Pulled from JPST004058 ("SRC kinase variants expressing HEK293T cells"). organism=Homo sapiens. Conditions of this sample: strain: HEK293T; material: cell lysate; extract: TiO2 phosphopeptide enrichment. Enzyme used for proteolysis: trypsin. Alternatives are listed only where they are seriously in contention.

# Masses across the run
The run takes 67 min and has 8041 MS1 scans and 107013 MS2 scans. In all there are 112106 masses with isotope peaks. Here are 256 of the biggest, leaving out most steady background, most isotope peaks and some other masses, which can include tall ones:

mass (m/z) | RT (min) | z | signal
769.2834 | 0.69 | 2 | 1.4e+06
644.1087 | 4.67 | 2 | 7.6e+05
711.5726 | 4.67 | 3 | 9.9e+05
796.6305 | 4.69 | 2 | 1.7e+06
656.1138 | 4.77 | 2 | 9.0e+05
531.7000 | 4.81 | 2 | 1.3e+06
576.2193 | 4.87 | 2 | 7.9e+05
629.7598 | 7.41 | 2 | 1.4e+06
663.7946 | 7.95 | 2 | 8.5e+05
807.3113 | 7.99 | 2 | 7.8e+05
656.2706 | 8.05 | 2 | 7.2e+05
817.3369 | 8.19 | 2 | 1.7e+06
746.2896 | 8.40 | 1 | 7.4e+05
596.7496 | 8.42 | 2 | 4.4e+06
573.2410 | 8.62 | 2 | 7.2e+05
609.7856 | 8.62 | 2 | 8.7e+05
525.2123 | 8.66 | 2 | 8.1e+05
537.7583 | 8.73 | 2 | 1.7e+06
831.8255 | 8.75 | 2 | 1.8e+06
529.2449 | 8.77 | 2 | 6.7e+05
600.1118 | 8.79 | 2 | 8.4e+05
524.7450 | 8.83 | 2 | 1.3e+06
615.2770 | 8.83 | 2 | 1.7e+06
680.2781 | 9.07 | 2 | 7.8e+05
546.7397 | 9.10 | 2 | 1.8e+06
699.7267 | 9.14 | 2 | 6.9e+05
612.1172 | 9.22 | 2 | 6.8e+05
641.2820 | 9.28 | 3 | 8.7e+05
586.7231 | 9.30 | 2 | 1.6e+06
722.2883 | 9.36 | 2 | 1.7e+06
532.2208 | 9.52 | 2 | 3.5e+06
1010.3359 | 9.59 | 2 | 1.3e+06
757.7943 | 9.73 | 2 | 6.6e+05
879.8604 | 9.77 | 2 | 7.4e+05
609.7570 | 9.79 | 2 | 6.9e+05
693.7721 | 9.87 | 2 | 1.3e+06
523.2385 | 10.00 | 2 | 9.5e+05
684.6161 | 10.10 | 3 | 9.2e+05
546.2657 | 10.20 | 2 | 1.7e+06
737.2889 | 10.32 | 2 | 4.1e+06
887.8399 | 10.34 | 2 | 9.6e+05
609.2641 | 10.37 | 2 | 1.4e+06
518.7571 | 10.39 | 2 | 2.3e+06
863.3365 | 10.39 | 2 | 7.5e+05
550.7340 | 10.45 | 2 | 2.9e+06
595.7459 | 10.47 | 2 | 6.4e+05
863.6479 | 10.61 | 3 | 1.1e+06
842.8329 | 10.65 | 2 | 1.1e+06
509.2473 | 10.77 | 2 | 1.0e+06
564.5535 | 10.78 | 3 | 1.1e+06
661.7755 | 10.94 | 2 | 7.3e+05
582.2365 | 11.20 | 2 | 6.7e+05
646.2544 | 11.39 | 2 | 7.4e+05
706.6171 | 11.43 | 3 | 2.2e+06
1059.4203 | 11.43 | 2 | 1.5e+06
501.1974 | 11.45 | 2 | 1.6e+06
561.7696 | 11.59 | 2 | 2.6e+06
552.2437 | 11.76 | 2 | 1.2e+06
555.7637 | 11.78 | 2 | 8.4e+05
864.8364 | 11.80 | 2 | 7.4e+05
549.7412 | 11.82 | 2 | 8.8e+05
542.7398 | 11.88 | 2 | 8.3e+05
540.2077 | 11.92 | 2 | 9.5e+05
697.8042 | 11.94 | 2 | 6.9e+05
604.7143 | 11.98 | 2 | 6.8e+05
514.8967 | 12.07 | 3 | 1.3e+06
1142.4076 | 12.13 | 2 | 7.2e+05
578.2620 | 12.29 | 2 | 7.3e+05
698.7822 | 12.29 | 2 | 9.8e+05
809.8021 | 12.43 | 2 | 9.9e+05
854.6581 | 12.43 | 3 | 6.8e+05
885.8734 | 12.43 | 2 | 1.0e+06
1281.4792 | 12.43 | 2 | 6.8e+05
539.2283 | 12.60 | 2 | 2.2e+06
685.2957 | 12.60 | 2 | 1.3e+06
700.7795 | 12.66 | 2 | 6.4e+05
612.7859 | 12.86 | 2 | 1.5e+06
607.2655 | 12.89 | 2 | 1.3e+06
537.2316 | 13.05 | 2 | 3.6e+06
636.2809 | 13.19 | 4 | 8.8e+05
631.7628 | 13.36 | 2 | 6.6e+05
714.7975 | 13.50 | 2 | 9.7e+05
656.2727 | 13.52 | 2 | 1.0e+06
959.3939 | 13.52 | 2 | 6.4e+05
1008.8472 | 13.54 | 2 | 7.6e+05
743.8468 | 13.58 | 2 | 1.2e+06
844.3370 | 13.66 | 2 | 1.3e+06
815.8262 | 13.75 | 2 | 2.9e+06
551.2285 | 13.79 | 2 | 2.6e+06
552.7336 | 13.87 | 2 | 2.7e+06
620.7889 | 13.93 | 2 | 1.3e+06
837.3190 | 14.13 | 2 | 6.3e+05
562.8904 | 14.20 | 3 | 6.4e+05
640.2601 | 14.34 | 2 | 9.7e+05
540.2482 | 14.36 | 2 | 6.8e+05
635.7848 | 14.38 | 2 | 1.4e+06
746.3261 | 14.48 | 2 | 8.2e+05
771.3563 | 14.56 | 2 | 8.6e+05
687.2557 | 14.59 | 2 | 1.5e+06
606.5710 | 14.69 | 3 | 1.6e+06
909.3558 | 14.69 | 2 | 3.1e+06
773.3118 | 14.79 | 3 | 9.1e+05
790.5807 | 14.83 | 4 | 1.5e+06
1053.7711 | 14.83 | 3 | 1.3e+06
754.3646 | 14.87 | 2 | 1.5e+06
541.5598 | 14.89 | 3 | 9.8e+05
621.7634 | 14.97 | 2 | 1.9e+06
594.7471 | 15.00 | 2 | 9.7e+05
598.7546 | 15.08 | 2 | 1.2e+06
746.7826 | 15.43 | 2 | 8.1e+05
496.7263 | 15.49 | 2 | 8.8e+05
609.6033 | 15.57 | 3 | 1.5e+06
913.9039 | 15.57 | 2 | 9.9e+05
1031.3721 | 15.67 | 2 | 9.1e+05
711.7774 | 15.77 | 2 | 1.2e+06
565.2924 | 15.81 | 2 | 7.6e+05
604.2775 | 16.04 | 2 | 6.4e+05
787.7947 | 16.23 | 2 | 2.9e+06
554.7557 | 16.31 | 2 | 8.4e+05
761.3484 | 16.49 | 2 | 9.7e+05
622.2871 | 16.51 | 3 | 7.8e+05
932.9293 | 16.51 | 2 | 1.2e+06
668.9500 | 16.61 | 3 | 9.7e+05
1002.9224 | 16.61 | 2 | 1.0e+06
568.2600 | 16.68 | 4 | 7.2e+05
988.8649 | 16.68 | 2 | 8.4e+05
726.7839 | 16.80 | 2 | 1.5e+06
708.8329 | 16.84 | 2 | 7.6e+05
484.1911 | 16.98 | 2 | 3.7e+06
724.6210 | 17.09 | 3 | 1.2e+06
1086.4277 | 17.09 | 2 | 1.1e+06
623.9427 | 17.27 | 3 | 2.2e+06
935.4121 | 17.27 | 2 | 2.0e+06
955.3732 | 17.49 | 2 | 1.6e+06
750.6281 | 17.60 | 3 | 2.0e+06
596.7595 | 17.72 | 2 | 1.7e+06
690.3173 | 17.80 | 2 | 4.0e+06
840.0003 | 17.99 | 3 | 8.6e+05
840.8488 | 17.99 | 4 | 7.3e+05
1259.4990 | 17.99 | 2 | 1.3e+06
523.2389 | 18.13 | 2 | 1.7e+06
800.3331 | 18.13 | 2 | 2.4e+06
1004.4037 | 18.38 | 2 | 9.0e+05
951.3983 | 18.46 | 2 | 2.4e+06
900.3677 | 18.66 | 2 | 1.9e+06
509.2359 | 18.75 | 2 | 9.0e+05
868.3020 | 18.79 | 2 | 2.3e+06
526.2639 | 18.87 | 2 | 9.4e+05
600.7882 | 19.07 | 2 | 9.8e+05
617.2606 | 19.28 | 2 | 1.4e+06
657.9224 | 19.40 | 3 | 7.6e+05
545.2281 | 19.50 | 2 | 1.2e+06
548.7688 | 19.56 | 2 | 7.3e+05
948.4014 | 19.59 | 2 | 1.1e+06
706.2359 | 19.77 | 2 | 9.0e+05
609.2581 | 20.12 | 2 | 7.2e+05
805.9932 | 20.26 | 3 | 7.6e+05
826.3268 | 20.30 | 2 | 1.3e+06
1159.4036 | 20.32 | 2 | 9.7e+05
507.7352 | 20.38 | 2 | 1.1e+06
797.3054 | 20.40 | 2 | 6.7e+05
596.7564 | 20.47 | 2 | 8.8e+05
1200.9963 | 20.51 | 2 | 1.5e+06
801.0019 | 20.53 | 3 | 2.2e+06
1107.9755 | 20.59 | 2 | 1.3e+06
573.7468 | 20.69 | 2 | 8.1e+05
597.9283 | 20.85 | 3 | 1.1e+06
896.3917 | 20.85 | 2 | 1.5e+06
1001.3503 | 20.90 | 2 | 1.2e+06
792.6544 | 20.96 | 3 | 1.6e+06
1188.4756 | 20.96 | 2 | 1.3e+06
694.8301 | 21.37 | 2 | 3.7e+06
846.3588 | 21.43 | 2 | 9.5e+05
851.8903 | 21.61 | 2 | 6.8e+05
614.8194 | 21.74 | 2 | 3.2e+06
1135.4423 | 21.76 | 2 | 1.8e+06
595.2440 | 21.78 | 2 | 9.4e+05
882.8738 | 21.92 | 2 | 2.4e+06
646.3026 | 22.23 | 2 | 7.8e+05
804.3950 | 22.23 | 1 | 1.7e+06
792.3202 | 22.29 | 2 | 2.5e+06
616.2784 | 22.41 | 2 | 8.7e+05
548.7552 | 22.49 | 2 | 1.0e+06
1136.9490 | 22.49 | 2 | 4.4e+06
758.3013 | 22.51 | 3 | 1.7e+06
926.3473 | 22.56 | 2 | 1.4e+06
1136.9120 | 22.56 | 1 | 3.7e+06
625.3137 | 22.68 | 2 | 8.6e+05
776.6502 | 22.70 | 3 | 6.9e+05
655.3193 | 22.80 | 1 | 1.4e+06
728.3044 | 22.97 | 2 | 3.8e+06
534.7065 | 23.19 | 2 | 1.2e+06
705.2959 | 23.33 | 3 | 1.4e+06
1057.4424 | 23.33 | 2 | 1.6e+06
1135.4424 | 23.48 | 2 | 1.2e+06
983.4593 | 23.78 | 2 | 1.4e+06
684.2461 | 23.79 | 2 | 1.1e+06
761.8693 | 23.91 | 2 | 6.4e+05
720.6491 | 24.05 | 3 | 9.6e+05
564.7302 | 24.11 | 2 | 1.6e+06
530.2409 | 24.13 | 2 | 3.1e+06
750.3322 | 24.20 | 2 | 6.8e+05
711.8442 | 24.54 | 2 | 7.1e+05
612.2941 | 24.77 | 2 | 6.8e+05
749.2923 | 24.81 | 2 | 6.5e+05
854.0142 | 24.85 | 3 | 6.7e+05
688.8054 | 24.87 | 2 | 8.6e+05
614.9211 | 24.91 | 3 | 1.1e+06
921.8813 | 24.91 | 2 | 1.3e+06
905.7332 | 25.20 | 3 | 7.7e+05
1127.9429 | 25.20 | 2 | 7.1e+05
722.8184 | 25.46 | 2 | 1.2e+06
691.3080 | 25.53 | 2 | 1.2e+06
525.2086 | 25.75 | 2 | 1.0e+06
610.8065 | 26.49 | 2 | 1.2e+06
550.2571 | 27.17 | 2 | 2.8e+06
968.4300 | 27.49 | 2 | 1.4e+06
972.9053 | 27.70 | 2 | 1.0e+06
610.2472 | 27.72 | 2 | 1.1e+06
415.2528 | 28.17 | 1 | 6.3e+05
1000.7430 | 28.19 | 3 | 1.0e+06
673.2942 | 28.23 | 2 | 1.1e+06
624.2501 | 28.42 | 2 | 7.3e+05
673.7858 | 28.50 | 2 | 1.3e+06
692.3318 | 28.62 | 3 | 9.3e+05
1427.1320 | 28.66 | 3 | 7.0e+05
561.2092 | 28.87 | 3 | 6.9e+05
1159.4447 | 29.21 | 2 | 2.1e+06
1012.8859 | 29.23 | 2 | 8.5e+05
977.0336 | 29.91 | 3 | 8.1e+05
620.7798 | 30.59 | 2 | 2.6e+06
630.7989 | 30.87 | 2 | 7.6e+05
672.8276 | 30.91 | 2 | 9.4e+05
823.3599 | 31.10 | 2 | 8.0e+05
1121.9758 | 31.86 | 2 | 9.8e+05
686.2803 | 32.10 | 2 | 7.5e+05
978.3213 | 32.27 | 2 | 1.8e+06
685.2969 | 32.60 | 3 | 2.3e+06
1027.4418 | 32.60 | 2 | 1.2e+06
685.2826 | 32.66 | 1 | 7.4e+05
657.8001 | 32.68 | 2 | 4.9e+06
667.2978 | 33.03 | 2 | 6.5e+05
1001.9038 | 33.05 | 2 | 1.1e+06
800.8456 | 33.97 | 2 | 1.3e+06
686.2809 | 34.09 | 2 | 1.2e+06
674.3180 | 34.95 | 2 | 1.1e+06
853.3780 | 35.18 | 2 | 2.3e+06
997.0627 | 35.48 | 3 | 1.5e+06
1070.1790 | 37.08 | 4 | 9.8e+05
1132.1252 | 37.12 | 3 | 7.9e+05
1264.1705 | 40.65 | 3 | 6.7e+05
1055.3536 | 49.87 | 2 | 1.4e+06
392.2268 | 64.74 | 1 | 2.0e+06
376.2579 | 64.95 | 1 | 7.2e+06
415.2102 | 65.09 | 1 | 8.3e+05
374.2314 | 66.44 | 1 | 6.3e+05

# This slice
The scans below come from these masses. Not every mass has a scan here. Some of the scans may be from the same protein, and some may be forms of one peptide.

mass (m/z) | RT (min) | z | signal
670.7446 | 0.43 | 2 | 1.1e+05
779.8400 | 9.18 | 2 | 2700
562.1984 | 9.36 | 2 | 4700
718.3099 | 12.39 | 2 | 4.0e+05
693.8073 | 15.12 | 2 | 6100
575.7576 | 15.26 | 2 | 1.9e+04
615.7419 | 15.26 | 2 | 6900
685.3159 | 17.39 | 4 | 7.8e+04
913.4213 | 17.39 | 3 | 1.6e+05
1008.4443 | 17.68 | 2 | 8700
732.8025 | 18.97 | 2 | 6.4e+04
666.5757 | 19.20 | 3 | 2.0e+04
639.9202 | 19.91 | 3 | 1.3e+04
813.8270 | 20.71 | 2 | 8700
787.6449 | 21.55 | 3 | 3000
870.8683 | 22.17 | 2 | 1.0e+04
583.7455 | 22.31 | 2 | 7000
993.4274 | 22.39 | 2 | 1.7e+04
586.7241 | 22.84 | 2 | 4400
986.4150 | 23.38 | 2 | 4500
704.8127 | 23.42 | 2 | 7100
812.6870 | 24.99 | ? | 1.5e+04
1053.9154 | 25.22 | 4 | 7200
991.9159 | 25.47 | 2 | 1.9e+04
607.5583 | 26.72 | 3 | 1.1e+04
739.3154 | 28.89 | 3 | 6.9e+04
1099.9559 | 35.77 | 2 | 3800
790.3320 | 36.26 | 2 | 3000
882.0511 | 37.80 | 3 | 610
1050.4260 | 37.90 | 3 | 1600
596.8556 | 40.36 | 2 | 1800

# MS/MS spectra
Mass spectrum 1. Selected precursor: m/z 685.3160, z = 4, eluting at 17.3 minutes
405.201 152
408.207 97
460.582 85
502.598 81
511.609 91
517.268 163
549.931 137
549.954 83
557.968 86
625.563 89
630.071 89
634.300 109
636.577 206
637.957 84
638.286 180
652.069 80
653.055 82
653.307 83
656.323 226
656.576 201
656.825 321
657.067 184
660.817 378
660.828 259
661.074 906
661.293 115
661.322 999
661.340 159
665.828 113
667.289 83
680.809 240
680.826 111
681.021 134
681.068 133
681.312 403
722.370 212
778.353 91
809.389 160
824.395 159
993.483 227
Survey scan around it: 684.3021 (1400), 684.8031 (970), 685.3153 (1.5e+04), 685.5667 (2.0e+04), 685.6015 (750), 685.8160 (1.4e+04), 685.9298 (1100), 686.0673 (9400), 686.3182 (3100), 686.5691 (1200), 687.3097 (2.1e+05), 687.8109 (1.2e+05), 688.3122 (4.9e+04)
Peptide candidates: {"ERPVQS[Phospho]LKTSRDTS[Phospho]PSSGSAVSSSK": "20%", "ERPVQSLKTS[Phospho]RDTS[Phospho]PSSGSAVSSSK": "10%", "ERPVQS[Phospho]LKTS[Phospho]RDTSPSSGSAVSSSK": "5%", "ERPVQSLKT[Phospho]SRDTS[Phospho]PSSGSAVSSSK": "5%", "anything else": "60%"}
The fragments leave the site open.
Explained peaks (best match):
405.20 y9²⁺
408.21 y4
653.06 y24⁴⁺
653.31 y24⁴⁺ 13C
660.82 parent-H3PO4⁴⁺
661.07 parent-H3PO4⁴⁺ 13C
661.32 parent-H3PO4⁴⁺ 13C2
680.81 parent-H2O⁴⁺
681.07 parent-NH3⁴⁺
681.31 parent-NH3⁴⁺ 13C
722.37 y8
809.39 y9
824.40 b14-H3PO4²⁺
993.48 y11

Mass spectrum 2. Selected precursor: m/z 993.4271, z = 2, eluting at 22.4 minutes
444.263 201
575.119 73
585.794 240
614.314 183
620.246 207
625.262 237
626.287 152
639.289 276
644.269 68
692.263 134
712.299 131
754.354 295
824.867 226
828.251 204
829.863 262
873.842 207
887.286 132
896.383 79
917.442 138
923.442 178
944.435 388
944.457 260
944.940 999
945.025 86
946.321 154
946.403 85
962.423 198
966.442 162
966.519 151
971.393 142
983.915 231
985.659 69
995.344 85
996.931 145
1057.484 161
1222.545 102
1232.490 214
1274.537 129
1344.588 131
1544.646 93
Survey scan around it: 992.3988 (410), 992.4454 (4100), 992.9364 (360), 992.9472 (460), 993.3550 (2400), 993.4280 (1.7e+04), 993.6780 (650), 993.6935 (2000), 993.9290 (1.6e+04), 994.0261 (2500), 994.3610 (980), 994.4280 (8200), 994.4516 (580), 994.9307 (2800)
Peptide candidates: {"MHIEKDET[Phospho]PLST[Phospho]PTAR": "60%", "MHIEKDET[Phospho]PLS[Phospho]TPTAR": "15%", "MHIEKDET[Phospho]PLSTPT[Phospho]AR": "10%", "anything else": "15%"}
The fragments leave the site open.
Explained peaks (best match):
444.26 y4
614.31 y6-H3PO4
625.26 y5
712.30 y6
754.35 b6
944.44 parent-H3PO4²⁺
966.44 b8-H3PO4
1232.49 y10
1274.54 b10

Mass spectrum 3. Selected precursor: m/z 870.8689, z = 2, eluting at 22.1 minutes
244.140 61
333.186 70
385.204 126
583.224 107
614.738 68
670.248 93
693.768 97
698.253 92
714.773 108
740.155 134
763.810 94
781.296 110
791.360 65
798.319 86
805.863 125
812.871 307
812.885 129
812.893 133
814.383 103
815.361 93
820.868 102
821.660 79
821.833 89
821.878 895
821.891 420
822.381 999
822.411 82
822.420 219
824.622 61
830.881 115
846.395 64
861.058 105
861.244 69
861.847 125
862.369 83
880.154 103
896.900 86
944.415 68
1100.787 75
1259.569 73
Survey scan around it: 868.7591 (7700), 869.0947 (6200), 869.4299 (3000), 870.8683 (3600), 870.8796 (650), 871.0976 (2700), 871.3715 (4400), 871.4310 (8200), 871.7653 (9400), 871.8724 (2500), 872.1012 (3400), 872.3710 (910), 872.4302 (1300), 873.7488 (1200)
Peptide candidates: {"SRAS[Phospho]TDVEMTSSAYR": "55%", "S[Phospho]RASTDVEMTSSAYR": "20%", "SRAST[Phospho]DVEMTSSAYR": "10%"}
The fragments leave the site open.
Explained peaks (best match):
244.14 b2
583.22 b5
614.74 b11-NH3²⁺
693.77 b13-NH3²⁺
698.25 b6
821.88 parent-H3PO4²⁺
822.38 parent-H3PO4²⁺ 13C
944.42 y8
1259.57 y11

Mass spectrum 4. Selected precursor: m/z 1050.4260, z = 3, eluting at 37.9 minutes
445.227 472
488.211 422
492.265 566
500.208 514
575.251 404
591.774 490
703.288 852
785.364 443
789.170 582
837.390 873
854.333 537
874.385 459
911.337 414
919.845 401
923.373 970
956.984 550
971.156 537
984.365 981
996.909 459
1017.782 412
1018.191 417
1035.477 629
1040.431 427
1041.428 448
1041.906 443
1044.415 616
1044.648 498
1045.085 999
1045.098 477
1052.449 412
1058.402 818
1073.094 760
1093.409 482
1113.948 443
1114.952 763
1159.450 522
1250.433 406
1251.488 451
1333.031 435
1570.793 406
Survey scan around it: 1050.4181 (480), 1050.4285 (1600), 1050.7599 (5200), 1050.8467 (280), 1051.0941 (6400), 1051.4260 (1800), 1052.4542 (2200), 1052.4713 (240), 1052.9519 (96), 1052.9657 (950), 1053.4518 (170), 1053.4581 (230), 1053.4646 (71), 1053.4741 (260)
Peptide candidates: {"EGTQASEGYFSQSQEEEFAQS[Phospho]EELC[Carbamidomethyl]AK": "30%", "EGTQASEGYFSQS[Phospho]QEEEFAQSEELC[Carbamidomethyl]AK": "15%", "EGTQASEGY[Phospho]FSQSQEEEFAQSEELC[Carbamidomethyl]AK": "5%", "EGTQASEGYFS[Phospho]QSQEEEFAQSEELC[Carbamidomethyl]AK": "5%", "anything else": "45%"}
The fragments leave the site open.
Explained peaks (best match):
703.29 b7
923.37 b9
996.91 y16²⁺
1017.78 parent-H3PO4³⁺
1040.43 y17²⁺
1044.42 y8
1052.45 b10-H2O
1113.95 y18²⁺

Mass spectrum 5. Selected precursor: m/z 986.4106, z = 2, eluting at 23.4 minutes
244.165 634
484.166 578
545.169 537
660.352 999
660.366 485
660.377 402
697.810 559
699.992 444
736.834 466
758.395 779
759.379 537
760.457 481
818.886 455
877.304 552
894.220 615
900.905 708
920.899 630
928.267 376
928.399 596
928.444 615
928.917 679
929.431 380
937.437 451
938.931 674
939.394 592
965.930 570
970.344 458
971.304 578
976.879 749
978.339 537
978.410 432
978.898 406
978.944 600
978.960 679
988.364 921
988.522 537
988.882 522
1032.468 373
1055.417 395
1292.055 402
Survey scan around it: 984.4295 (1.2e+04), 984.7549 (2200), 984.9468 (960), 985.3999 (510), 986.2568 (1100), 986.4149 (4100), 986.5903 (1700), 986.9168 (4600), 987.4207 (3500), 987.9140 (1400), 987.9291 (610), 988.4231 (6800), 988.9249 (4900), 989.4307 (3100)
Peptide candidates: {"ANDEANQS[Phospho]DTSVSLSEPK": "35%", "ANDEANQSDTS[Phospho]VSLSEPK": "10%", "ANDEANQSDT[Phospho]SVSLSEPK": "10%", "anything else": "45%"}
The fragments leave the site open.
Explained peaks (best match):
244.17 y2
484.17 b5-NH3
660.35 y6
937.44 parent-H3PO4²⁺

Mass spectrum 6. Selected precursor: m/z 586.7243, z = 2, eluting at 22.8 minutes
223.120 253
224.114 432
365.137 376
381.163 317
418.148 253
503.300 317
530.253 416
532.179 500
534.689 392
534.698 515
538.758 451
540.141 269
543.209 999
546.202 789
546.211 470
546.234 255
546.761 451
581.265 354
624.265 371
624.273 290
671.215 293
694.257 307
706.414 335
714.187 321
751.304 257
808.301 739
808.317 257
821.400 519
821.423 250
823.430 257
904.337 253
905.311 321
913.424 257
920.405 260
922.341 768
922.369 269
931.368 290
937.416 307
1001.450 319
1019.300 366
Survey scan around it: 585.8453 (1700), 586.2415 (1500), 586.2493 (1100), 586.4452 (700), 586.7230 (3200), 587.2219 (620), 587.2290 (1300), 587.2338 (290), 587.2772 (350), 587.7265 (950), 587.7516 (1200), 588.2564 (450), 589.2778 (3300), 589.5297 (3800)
Peptide candidates: {"SYNFDQY[Phospho]R": "99%"}
Explained peaks:
418.15 y2
534.70 y7-NH3²⁺
543.21 y7²⁺
546.21 y3
808.30 y5
904.34 y6-H2O
905.31 y6-NH3
922.34 y6

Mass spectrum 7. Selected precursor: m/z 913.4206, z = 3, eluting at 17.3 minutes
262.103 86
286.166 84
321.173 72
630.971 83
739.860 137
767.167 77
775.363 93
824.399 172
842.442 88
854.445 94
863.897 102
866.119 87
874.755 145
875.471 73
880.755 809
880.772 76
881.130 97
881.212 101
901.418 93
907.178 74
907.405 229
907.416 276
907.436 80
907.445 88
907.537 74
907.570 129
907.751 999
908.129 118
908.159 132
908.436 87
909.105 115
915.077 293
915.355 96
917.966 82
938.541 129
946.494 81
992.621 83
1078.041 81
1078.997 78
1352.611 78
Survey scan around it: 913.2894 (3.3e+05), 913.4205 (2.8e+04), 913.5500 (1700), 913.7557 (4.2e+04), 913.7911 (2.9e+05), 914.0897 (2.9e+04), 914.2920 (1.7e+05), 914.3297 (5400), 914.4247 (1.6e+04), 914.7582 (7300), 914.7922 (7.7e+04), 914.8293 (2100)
Peptide candidates: none found

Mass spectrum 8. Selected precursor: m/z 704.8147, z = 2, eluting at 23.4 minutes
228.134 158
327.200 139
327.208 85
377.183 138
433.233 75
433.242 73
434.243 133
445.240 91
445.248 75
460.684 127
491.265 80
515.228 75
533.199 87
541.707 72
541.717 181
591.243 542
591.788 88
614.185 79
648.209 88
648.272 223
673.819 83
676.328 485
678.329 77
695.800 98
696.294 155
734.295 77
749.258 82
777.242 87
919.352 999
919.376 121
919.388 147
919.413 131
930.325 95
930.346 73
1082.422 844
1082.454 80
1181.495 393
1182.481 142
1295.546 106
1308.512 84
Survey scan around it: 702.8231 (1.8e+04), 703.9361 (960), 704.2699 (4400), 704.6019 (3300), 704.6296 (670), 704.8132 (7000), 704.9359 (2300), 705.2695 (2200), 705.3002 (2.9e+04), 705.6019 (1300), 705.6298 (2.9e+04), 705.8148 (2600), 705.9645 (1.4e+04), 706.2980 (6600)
Peptide candidates: {"INVYY[Phospho]NEATGGK": "99%"}
Explained peaks:
228.13 b2
327.20 b3
377.18 int NVY
433.24 y5
533.20 y9-NH3²⁺
541.72 y9²⁺
591.24 y10²⁺
648.27 y11²⁺
676.33 y7
695.80 parent-H2O²⁺
696.29 parent-NH3²⁺
919.35 y8
1082.42 y9
1181.50 y10
1295.55 y11

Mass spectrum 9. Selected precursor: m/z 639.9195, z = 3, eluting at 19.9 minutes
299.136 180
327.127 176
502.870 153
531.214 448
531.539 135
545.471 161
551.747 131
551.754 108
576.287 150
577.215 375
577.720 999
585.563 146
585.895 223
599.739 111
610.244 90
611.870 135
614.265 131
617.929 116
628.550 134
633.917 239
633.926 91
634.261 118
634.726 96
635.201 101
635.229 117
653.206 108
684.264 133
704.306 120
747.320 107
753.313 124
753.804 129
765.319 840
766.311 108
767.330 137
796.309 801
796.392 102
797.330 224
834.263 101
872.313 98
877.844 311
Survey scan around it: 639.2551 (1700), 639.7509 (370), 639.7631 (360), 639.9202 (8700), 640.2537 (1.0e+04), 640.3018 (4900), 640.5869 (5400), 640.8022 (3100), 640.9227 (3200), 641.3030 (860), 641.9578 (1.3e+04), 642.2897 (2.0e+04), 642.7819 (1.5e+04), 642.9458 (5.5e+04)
Peptide candidates: {"YYSHVDYRDY[Phospho]DEGR": "98%"}
Explained peaks:
299.14 a2
577.22 y8²⁺
585.56 y13³⁺
585.90 y13³⁺ 13C
633.92 parent-H2O³⁺
634.73 y9²⁺
635.23 y9²⁺ 13C
684.26 y10²⁺
747.32 b6-H2O
765.32 b6
796.31 y12²⁺
834.26 y6
872.31 b13²⁺
877.84 y13²⁺

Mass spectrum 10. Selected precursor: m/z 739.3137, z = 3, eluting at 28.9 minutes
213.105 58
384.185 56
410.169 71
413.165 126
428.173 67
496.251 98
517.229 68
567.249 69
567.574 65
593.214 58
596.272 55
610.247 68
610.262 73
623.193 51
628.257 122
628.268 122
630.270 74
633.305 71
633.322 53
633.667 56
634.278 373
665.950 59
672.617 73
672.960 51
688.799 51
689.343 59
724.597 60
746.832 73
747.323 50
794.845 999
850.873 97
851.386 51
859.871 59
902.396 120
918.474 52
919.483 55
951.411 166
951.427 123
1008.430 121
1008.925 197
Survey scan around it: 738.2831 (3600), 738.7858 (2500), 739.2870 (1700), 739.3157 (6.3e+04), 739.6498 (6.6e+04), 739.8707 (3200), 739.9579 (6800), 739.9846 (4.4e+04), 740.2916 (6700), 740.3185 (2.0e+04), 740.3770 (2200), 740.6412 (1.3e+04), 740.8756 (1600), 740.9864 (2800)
Peptide candidates: {"AEDPSQPDSAGY[Phospho]TALHYASR": "85%", "anything else": "15%"}
Explained peaks:
413.17 b4
496.25 y4
610.25 b6-H2O
628.26 b6
633.31 y5
634.28 y17³⁺
672.62 y18³⁺
688.80 y12²⁺
794.85 y14²⁺
902.40 y16²⁺
918.47 y8
919.48 y8 13C
1008.43 y18²⁺
1008.93 y18²⁺ 13C

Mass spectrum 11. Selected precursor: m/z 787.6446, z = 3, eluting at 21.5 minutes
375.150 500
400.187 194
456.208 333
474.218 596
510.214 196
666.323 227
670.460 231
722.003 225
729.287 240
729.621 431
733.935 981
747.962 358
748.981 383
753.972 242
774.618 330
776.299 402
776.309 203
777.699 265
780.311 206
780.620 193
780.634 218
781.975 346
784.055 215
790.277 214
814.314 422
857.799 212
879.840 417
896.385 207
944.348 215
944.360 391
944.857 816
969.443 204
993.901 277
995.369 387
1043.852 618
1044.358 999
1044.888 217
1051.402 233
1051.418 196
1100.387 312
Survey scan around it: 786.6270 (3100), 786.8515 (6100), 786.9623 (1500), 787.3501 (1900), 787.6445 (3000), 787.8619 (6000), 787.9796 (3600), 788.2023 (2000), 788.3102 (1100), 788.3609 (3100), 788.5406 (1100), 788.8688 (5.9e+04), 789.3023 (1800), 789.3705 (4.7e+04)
Peptide candidates: {"ASTDVEMTSSAY[Phospho]RDTSDSDSR": "85%", "anything else": "15%"}
Explained peaks:
375.15 b4
456.21 b5-H2O
474.22 b5
781.98 parent-NH3³⁺
814.31 y14²⁺
879.84 y15²⁺
944.36 y16²⁺
944.86 y16²⁺ 13C
1051.40 y18²⁺

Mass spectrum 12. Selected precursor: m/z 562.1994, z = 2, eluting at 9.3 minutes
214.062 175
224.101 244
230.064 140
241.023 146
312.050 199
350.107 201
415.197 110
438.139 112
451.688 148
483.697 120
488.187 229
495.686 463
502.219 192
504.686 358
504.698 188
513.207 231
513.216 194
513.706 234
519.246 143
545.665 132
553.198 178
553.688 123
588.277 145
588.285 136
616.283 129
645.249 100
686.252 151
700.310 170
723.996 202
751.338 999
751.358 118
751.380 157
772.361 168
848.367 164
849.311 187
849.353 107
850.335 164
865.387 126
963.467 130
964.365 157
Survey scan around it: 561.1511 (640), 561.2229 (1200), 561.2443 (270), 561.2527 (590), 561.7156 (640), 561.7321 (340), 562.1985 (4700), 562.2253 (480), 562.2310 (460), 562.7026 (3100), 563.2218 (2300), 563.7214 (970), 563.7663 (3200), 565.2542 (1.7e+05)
Peptide candidates: {"C[Carbamidomethyl]NYS[Phospho]QSER": "80%", "C[Carbamidomethyl]NYSQS[Phospho]ER": "15%"}
The fragments leave the site open.
Explained peaks (best match):
438.14 b3
502.22 y4-NH3
513.21 parent-H3PO4²⁺
513.71 parent-H3PO4²⁺ 13C
519.25 y4
553.20 parent-H2O²⁺
553.69 parent-NH3²⁺
588.28 y5-H3PO4
686.25 y5
751.34 y6-H3PO4
849.31 y6
865.39 y7-H3PO4

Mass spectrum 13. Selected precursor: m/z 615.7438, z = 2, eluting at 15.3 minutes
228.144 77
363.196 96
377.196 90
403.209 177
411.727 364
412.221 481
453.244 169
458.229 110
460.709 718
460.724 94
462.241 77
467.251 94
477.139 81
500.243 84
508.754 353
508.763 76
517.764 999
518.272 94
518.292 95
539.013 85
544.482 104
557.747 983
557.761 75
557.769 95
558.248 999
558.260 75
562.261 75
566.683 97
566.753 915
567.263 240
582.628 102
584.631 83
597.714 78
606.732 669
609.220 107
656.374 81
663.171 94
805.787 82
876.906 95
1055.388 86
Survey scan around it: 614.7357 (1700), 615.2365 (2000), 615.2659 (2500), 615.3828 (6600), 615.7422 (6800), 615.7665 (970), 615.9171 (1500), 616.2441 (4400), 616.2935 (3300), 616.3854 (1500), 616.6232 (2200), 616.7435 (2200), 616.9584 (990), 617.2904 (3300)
Peptide candidates: {"ET[Phospho]PS[Phospho]PRPMR": "99%"}
Explained peaks:
363.20 y6-H3PO4²⁺
403.21 y3
411.73 y7-H3PO4²⁺
460.71 y7²⁺
477.14 b4-H3PO4
566.75 parent-H3PO4²⁺
606.73 parent-H2O²⁺
656.37 y5

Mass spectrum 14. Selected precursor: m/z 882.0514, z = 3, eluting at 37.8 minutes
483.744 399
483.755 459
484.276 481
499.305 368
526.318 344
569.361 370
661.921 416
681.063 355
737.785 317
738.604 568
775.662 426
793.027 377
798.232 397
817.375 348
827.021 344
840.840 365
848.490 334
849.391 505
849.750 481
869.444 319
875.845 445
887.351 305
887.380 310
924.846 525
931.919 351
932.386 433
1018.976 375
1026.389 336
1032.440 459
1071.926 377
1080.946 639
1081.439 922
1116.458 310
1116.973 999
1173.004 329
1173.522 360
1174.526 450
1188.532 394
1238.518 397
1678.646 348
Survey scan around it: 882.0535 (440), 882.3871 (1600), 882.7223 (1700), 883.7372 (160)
Peptide candidates: {"VAELALS[Phospho]LSSTS[Phospho]DDEPPSSVSHGAK": "25%", "VAELALS[Phospho]LSS[Phospho]TSDDEPPSSVSHGAK": "20%", "VAELALS[Phospho]LSST[Phospho]SDDEPPSSVSHGAK": "10%", "VAELALSLS[Phospho]STS[Phospho]DDEPPSSVSHGAK": "10%", "anything else": "35%"}
The fragments leave the site open.
Explained peaks (best match):
483.76 y10²⁺
484.28 b5
737.79 y14-H2O²⁺
840.84 y16²⁺
849.39 parent-H3PO4³⁺
869.44 y9
875.85 y17-NH3²⁺
932.39 y18-NH3²⁺
1071.93 y20-H2O²⁺
1080.95 y20²⁺
1081.44 y20²⁺ 13C
1116.46 y21²⁺
1173.00 y22²⁺
1188.53 y23-H3PO4²⁺
1678.65 b15

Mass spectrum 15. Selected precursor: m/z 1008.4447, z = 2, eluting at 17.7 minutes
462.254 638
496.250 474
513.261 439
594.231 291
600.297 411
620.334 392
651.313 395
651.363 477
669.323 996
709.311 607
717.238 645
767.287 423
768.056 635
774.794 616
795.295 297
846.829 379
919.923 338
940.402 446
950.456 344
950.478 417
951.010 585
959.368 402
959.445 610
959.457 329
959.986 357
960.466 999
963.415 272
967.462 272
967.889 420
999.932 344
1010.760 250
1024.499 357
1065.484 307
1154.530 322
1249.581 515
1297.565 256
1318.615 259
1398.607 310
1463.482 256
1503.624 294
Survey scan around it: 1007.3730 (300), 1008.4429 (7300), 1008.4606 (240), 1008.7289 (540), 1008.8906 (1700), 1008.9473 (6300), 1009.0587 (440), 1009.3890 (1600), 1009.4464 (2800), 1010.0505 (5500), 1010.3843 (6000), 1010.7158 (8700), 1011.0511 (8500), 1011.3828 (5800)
Peptide candidates: {"PTQSVSS[Phospho]PEATSGSTGSVEK": "80%", "anything else": "20%"}
Explained peaks:
462.25 y4
496.25 b5-NH3
513.26 b5
600.30 b6
620.33 y6
669.32 b7-H3PO4
767.29 b7
959.46 parent-H3PO4²⁺
999.93 parent-NH3²⁺
1154.53 b12-H3PO4
1249.58 y13
1318.62 y14-H3PO4
1503.62 y15

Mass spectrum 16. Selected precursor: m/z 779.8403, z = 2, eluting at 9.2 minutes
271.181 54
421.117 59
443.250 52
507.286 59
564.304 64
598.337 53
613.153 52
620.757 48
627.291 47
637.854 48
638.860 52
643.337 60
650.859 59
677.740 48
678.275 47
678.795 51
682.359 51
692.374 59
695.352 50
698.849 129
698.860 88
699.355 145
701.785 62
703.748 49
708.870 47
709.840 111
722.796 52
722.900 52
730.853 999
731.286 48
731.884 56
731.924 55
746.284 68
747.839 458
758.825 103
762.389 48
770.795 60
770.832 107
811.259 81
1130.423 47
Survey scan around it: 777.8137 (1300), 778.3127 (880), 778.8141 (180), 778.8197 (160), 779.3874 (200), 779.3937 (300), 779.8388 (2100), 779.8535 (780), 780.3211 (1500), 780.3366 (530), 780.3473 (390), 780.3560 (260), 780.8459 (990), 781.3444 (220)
Peptide candidates: {"RRET[Phospho]PS[Phospho]PRPM[Oxidation]R": "60%", "anything else": "40%"}
Explained peaks:
701.79 y10²⁺
730.85 parent-H3PO4²⁺
747.84 parent-CH4SO²⁺
770.83 parent-H2O²⁺

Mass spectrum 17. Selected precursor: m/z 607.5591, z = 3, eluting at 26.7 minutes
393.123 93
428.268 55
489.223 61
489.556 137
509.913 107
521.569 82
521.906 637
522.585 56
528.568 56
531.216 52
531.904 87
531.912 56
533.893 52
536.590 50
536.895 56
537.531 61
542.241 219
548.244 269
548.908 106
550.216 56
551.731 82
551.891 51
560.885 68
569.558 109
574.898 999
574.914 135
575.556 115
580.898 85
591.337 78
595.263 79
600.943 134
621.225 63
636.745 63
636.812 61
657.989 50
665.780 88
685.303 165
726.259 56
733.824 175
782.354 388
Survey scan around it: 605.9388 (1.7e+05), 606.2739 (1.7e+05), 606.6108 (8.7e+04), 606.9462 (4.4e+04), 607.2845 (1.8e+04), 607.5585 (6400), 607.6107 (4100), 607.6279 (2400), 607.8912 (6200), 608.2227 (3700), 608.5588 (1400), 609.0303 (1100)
Peptide candidates: {"S[Phospho]RS[Phospho]PMHY[Phospho]MYRPR": "40%", "S[Phospho]RS[Phospho]PMHYMY[Phospho]RPR": "20%", "anything else": "40%"}
The fragments leave the site open.
Explained peaks (best match):
393.12 b3-H3PO4
428.27 y3
551.73 y7²⁺
551.89 y11³⁺
574.90 parent-H3PO4³⁺
591.34 y4
621.23 b5-H3PO4
665.78 y9²⁺
726.26 b10-H3PO4²⁺

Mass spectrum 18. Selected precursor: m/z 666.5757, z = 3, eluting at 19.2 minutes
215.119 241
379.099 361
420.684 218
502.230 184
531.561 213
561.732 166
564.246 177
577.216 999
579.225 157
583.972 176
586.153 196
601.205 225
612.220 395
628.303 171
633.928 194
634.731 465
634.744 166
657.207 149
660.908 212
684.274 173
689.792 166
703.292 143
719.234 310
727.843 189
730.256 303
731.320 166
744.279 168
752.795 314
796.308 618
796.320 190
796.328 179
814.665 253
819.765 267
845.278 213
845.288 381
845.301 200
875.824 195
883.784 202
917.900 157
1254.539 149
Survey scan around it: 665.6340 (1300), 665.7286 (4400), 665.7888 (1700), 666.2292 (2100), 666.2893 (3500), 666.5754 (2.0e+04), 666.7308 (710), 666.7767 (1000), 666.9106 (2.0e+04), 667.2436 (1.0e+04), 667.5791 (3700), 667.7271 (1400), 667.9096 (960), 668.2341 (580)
Relative to scan 9, the neutral mass is about 79.97 Da heavier. Recurring here: scan 9's y8²⁺, y9²⁺, y10²⁺ and y12²⁺. Shifted by that mass: that scan's b6 to 845.29.
Peptide candidates: {"Y[Phospho]YSHVDYRDY[Phospho]DEGR": "70%", "YY[Phospho]SHVDYRDY[Phospho]DEGR": "20%"}
The fragments leave the site open.
Explained peaks (best match):
379.10 a2
577.22 y8²⁺
634.73 y9²⁺
684.27 y10²⁺
719.23 y5
730.26 b5
744.28 y11-NH3²⁺
752.80 y11²⁺
796.31 y12²⁺
845.29 b6
883.78 b12²⁺

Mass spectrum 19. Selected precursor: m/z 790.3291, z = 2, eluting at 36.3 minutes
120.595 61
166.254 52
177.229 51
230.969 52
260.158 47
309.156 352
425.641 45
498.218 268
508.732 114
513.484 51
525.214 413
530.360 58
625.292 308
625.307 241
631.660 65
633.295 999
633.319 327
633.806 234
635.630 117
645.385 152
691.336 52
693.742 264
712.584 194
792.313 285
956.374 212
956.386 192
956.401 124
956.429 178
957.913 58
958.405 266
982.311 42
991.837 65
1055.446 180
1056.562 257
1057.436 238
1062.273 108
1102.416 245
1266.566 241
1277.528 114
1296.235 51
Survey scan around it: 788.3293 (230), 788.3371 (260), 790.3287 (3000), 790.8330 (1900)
Peptide candidates: {"Y[Phospho]APIVSFEEC[Carbamidomethyl]ER": "35%", "anything else": "65%"}
Explained peaks:
525.21 b4
633.30 y10²⁺
956.37 y7
1055.45 y8

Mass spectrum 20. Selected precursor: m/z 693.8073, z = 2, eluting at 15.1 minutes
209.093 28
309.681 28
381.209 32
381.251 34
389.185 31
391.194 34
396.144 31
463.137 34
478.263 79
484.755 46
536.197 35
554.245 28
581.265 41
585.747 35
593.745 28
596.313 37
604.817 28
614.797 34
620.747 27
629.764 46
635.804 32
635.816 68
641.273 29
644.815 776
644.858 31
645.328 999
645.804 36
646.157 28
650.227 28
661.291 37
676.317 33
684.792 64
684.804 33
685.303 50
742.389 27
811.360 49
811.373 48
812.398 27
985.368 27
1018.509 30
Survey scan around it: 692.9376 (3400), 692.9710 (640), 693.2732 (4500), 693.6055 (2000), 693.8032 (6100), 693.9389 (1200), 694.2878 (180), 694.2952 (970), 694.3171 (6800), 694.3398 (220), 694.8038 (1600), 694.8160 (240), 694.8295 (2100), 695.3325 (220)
Peptide candidates: {"DQHSIS[Phospho]YTLSR": "20%", "DQHSISY[Phospho]TLSR": "15%", "DQHSISYTLS[Phospho]R": "10%", "DQHSISYT[Phospho]LSR": "5%", "anything else": "50%"}
The fragments leave the site open.
Explained peaks (best match):
581.27 b5
644.82 parent-H3PO4²⁺
684.80 parent-H2O²⁺
685.30 parent-NH3²⁺

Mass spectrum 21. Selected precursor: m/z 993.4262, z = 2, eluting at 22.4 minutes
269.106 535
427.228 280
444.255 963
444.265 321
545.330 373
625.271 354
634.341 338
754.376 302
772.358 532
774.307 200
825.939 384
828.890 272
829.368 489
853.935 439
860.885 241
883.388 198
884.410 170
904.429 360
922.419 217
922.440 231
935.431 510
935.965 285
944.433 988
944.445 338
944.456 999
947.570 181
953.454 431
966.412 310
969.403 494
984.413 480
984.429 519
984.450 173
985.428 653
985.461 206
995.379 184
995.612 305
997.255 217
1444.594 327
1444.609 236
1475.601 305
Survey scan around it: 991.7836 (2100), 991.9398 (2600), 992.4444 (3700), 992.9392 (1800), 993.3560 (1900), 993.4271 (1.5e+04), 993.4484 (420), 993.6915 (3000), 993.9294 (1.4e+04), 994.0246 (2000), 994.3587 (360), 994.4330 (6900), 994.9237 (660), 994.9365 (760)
Peptide candidates: {"MHIEKDET[Phospho]PLST[Phospho]PTAR": "55%", "MHIEKDETPLS[Phospho]T[Phospho]PTAR": "25%", "MHIEKDET[Phospho]PLS[Phospho]TPTAR": "5%"}
The fragments leave the site open.
Explained peaks (best match):
269.11 b2
427.23 y4-NH3
444.26 y4
625.27 y5
883.39 b7
904.43 y8-H2O
922.44 y8
944.43 parent-H3PO4²⁺
984.41 parent-H2O²⁺
1444.61 b12-H3PO4
1475.60 y12

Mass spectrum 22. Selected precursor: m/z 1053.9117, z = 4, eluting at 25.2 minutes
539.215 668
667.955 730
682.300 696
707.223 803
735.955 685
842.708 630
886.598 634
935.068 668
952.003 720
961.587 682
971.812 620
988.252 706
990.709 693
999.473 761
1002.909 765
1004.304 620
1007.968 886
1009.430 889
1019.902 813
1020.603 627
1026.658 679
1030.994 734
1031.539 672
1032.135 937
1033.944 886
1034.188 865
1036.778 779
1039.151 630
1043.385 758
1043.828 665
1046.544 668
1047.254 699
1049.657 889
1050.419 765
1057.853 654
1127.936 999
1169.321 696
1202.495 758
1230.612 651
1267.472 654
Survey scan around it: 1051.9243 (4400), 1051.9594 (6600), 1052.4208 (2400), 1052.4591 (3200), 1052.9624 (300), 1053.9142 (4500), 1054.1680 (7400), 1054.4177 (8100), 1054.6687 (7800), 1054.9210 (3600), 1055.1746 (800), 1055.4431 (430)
Peptide candidates: none found

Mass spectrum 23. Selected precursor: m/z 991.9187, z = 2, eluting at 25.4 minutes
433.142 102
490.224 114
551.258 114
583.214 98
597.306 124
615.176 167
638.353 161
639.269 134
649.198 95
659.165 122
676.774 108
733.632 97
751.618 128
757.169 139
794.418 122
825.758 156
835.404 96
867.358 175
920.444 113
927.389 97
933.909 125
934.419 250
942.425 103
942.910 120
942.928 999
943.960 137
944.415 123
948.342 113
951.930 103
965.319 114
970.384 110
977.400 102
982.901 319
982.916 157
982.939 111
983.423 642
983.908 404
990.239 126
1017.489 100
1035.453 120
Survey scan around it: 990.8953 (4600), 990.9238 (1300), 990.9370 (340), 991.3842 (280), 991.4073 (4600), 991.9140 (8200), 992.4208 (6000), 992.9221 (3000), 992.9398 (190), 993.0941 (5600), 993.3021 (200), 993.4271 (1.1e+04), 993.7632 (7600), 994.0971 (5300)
Peptide candidates: {"ERVPDSPS[Phospho]PAPS[Phospho]LEEGR": "55%", "ERVPDS[Phospho]PSPAPS[Phospho]LEEGR": "30%"}
The fragments leave the site open.
Explained peaks (best match):
490.22 y4
597.31 b5
867.36 y7
927.39 y16²⁺
942.93 parent-H3PO4²⁺
982.92 parent-H2O²⁺
1035.45 y9

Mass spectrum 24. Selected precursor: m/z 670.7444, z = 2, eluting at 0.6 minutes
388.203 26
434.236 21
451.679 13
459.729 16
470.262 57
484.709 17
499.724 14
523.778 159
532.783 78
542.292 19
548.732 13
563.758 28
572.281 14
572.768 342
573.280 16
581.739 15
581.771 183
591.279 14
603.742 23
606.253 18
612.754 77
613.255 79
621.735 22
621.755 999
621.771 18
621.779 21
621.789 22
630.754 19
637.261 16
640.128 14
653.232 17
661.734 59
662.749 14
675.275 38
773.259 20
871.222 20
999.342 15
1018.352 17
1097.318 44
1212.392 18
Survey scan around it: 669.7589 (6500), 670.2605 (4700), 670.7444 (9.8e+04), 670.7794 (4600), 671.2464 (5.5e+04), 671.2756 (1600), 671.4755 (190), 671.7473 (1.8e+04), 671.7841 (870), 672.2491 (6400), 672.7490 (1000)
Peptide candidates: {"RGS[Phospho]RS[Phospho]S[Phospho]PEPK": "45%", "anything else": "55%"}
Explained peaks:
470.26 y4
606.25 b5-H3PO4
621.76 parent-H3PO4²⁺
637.26 y5
661.73 parent-H2O²⁺
773.26 b6-H3PO4
871.22 b6
999.34 b8-H3PO4
1097.32 b8

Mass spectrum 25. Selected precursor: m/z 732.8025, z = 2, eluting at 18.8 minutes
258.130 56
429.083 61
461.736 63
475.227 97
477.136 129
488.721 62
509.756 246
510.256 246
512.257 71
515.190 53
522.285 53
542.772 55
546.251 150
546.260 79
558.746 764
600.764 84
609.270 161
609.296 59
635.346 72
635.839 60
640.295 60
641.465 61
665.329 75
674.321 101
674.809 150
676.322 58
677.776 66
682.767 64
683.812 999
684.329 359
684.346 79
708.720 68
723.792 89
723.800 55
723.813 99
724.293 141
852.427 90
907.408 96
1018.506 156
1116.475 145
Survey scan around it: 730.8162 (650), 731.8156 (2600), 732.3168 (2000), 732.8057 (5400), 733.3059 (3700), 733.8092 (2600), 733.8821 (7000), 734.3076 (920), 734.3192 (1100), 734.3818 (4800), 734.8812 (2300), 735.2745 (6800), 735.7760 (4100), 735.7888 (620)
Peptide candidates: {"SC[Carbamidomethyl]TPS[Phospho]PDQISHR": "85%", "anything else": "15%"}
Explained peaks:
477.14 int PS[Phospho]PD
509.76 y9-H3PO4²⁺
510.26 y9-H3PO4²⁺ 13C
515.19 b5-H3PO4
558.75 y9²⁺
600.76 y10-NH3²⁺
609.27 y10²⁺
640.30 y11-H3PO4²⁺
683.81 parent-H3PO4²⁺
723.79 parent-H2O²⁺
724.29 parent-NH3²⁺
852.43 y7
1018.51 y9-H3PO4
1116.48 y9

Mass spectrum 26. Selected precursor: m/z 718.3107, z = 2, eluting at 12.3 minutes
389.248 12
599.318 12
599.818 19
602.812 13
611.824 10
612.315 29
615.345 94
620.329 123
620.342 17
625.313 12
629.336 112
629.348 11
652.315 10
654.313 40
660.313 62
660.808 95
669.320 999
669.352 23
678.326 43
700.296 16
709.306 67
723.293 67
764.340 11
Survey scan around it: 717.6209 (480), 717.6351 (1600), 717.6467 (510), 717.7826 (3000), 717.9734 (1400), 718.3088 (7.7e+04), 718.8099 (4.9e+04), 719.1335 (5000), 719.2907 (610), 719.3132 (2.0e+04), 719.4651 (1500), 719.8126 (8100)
Peptide candidates: {"RSSRS[Phospho]S[Phospho]PELTR": "20%", "RS[Phospho]SRSS[Phospho]PELTR": "20%", "RSS[Phospho]RSS[Phospho]PELTR": "15%", "anything else": "45%"}
The fragments leave the site open.
Explained peaks (best match):
389.25 y3
615.35 y5
669.32 parent-H3PO4²⁺
709.31 parent-H2O²⁺
723.29 b6-H3PO4
764.34 y6-H2O

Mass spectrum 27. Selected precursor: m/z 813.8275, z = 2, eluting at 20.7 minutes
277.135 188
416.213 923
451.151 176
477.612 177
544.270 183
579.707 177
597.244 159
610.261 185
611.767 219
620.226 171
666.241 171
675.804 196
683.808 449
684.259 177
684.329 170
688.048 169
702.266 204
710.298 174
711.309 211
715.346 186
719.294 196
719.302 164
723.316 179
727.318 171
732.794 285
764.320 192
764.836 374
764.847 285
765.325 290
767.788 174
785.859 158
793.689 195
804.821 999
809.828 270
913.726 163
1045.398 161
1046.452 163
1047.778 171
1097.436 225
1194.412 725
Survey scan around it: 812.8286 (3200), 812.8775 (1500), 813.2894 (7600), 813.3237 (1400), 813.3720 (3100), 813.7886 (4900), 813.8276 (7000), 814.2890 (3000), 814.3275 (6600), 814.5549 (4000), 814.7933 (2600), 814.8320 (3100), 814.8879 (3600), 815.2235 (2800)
Peptide candidates: {"QFSTAS[Phospho]DHEQPGVSG": "55%", "QFST[Phospho]ASDHEQPGVSG": "20%", "QFS[Phospho]TASDHEQPGVSG": "15%"}
The fragments leave the site open.
Explained peaks (best match):
416.21 y5
544.27 y6
683.81 b13-H3PO4²⁺
719.30 b7-H3PO4
727.32 b14-H3PO4²⁺
732.79 b13²⁺
764.84 parent-H3PO4²⁺
767.79 b14-NH3²⁺
804.82 parent-H2O²⁺
1194.41 b10-NH3

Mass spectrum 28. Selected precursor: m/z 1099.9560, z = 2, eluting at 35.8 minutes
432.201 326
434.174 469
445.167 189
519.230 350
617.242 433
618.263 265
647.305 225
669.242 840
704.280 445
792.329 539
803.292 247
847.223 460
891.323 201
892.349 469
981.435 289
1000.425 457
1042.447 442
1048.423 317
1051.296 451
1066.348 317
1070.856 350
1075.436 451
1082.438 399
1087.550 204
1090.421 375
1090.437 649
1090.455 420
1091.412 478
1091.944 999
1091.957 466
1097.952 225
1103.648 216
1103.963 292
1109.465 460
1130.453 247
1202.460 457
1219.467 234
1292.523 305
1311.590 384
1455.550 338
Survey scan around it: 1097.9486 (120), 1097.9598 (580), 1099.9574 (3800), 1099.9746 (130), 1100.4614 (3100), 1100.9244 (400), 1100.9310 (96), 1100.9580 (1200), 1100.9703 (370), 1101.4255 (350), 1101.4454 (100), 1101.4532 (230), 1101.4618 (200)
Peptide candidates: {"NSNVDSSYLESLYQS[Phospho]C[Carbamidomethyl]PR": "55%", "NSNVDSSYLESLY[Phospho]QSC[Carbamidomethyl]PR": "20%", "NSNVDSSYLES[Phospho]LYQSC[Carbamidomethyl]PR": "15%"}
The fragments leave the site open.
Explained peaks (best match):
432.20 y3
617.24 b6
704.28 b7
792.33 y6-H3PO4
1090.44 y8
1109.47 b10
1202.46 y9-NH3
1219.47 y9

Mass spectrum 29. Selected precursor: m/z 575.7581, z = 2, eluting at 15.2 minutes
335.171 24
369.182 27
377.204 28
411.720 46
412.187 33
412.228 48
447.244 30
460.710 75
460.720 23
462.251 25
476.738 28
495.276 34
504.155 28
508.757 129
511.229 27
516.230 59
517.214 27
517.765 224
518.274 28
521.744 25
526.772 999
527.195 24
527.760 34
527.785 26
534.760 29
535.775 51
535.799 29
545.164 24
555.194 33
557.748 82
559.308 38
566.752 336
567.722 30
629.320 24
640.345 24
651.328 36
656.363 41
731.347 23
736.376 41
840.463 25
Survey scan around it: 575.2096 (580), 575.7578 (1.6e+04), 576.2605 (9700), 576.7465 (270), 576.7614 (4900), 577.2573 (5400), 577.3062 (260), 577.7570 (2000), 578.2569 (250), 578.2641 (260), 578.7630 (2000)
Peptide candidates: {"ETPS[Phospho]PRPMR": "99%"}
Explained peaks:
411.72 y7-H3PO4²⁺
412.19 y6²⁺
460.71 y7²⁺
462.25 y8-H3PO4²⁺
511.23 y8²⁺
526.77 parent-H3PO4²⁺
559.31 y4
566.75 parent-H2O²⁺
656.36 y5

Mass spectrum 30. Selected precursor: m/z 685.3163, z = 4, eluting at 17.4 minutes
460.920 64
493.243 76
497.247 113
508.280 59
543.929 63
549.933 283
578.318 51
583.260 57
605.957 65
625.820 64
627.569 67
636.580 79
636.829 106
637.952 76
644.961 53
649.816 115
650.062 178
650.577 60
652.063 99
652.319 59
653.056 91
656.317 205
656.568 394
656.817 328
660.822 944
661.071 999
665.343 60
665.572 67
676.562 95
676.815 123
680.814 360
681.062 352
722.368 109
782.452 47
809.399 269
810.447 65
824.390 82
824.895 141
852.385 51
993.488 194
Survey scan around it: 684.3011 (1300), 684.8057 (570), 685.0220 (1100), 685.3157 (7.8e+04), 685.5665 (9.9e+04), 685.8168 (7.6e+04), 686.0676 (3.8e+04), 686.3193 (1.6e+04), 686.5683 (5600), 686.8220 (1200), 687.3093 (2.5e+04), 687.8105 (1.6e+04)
Peptide candidates: {"ERPVQSLKTS[Phospho]RDTS[Phospho]PSSGSAVSSSK": "35%", "ERPVQSLKT[Phospho]SRDTS[Phospho]PSSGSAVSSSK": "20%", "ERPVQSLKTSRDT[Phospho]S[Phospho]PSSGSAVSSSK": "10%", "ERPVQS[Phospho]LKTSRDTS[Phospho]PSSGSAVSSSK": "5%", "anything else": "30%"}
The fragments leave the site open.
Explained peaks (best match):
493.24 b12³⁺
497.25 y11²⁺
578.32 y6
653.06 y24⁴⁺
660.82 parent-H3PO4⁴⁺
661.07 parent-H3PO4⁴⁺ 13C
665.34 y7
680.81 parent-H2O⁴⁺
681.06 parent-NH3⁴⁺
722.37 y8
782.45 a7
809.40 y9
810.45 b7
824.39 b14-H3PO4²⁺
824.90 b14-H3PO4²⁺ 13C
993.49 y11

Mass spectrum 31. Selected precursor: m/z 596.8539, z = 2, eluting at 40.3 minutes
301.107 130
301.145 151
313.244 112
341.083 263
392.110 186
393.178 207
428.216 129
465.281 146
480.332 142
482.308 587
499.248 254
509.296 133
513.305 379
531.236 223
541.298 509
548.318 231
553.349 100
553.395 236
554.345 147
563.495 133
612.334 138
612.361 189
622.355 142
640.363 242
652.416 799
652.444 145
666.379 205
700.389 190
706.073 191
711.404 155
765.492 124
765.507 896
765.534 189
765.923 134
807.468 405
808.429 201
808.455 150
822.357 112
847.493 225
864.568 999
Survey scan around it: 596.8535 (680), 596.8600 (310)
Peptide candidates: {"GDGVVLVAPPLR": "99%"}
Explained peaks:
428.22 b5
465.28 y4-NH3
482.31 y4
513.31 a6
541.30 b6
553.35 y5
622.36 b7-H2O
640.36 b7
652.42 y6
711.40 b8
765.49 y7
808.46 b9
864.57 y8

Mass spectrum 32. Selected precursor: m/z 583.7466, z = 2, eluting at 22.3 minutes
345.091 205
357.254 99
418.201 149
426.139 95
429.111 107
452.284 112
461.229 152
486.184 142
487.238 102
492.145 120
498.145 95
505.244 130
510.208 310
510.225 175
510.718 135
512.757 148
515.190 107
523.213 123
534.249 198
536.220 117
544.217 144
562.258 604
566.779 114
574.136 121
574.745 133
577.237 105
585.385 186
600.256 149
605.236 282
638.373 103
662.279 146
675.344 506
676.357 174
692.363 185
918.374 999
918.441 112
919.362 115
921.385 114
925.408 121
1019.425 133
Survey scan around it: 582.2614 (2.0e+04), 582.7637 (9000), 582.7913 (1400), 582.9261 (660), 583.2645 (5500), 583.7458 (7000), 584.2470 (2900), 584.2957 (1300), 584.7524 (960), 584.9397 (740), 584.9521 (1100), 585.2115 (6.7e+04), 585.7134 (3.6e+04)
Peptide candidates: {"FTY[Phospho]LGSQDR": "99%"}
Explained peaks:
418.20 y3
492.15 b3
505.24 y4
510.21 y8²⁺
515.19 int TY[Phospho]LG
562.26 y5
574.75 parent-H2O²⁺
605.24 b4
675.34 y6
918.37 y7
1019.43 y8

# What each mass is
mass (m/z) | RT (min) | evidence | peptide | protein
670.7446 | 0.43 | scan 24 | RGS[Phospho]RS[Phospho]S[Phospho]PEPK (only a guess) | SRRM2, if the peptide is right
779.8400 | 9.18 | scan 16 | RRET[Phospho]PS[Phospho]PRPM[Oxidation]R (uncertain) | SRRM2, if the peptide is right
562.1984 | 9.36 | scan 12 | C[Carbamidomethyl]NYS[Phospho]QSER (site uncertain) | ZC3HAV1
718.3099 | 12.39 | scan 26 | RSSRS[Phospho]S[Phospho]PELTR (only a guess) | SRRM2, if the peptide is right
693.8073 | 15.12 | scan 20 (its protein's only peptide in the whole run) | DQHSIS[Phospho]YTLSR (only a guess) | PELI1, if the peptide is right (rests on one peptide)
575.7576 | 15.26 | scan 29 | ETPS[Phospho]PRPMR | SRRM2
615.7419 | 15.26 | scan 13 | ET[Phospho]PS[Phospho]PRPMR | SRRM2
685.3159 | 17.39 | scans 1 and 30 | ERPVQSLKTS[Phospho]RDTS[Phospho]PSSGSAVSSSK (only a guess) | PPHLN1, if the peptide is right
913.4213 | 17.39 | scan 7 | unlabelled | -
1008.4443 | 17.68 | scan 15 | PTQSVSS[Phospho]PEATSGSTGSVEK (uncertain) | NSD3, if the peptide is right
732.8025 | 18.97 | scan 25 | SC[Carbamidomethyl]TPS[Phospho]PDQISHR | ZC3HAV1
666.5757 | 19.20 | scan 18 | Y[Phospho]YSHVDYRDY[Phospho]DEGR (site uncertain) | PPHLN1
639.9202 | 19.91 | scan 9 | YYSHVDYRDY[Phospho]DEGR | PPHLN1
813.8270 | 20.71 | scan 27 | QFSTAS[Phospho]DHEQPGVSG (site uncertain) | TBC1D9B
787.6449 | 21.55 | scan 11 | ASTDVEMTSSAY[Phospho]RDTSDSDSR | NSD3
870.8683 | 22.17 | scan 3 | SRAS[Phospho]TDVEMTSSAYR (site uncertain) | NSD3
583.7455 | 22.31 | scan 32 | FTY[Phospho]LGSQDR | ZC3HAV1
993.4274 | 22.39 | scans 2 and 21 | MHIEKDET[Phospho]PLST[Phospho]PTAR (site uncertain) | DACH1
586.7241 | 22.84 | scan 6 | SYNFDQY[Phospho]R | ZNF267
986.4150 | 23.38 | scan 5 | ANDEANQS[Phospho]DTSVSLSEPK (only a guess) | CEP43, if the peptide is right
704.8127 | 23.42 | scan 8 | INVYY[Phospho]NEATGGK | TUBB4B
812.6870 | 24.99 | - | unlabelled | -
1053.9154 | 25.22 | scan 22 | unlabelled | -
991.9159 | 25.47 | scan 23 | ERVPDSPS[Phospho]PAPS[Phospho]LEEGR (site uncertain) | DACH1
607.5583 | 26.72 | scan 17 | S[Phospho]RS[Phospho]PMHY[Phospho]MYRPR (only a guess) | ZNF638, if the peptide is right
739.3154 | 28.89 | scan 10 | AEDPSQPDSAGY[Phospho]TALHYASR | ANKRD39
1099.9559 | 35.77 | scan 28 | NSNVDSSYLESLYQS[Phospho]C[Carbamidomethyl]PR (site uncertain) | ZC3HAV1
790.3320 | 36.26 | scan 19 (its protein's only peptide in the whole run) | Y[Phospho]APIVSFEEC[Carbamidomethyl]ER (only a guess) | UACA, if the peptide is right (rests on one peptide)
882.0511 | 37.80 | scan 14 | VAELALS[Phospho]LSSTS[Phospho]DDEPPSSVSHGAK (only a guess) | CMTR1, if the peptide is right
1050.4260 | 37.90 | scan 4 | EGTQASEGYFSQSQEEEFAQS[Phospho]EELC[Carbamidomethyl]AK (only a guess) | DBN1, if the peptide is right
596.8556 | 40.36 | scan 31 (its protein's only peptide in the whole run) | GDGVVLVAPPLR | LSM3 (rests on one peptide)

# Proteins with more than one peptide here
- Scans 2, 21 and 23: 2 peptides of Dachshund homolog 1 (DACH1, Q9UI36). These scans cover residues 486-502 and 571-586 of its 758 residues.
- Scans 3 and 11: 2 peptides of Histone-lysine N-methyltransferase NSD3 (NSD3, Q9BZ95). These scans cover residues 634-656 of its 1437 residues. Scan 15 may belong here too.
- Scans 12, 25, 28 and 32: 4 peptides of Zinc finger CCCH-type antiviral protein 1 (ZC3HAV1, Q7Z2W4). These scans cover residues 96-103, 271-282, 297-305 and 630-647 of its 902 residues.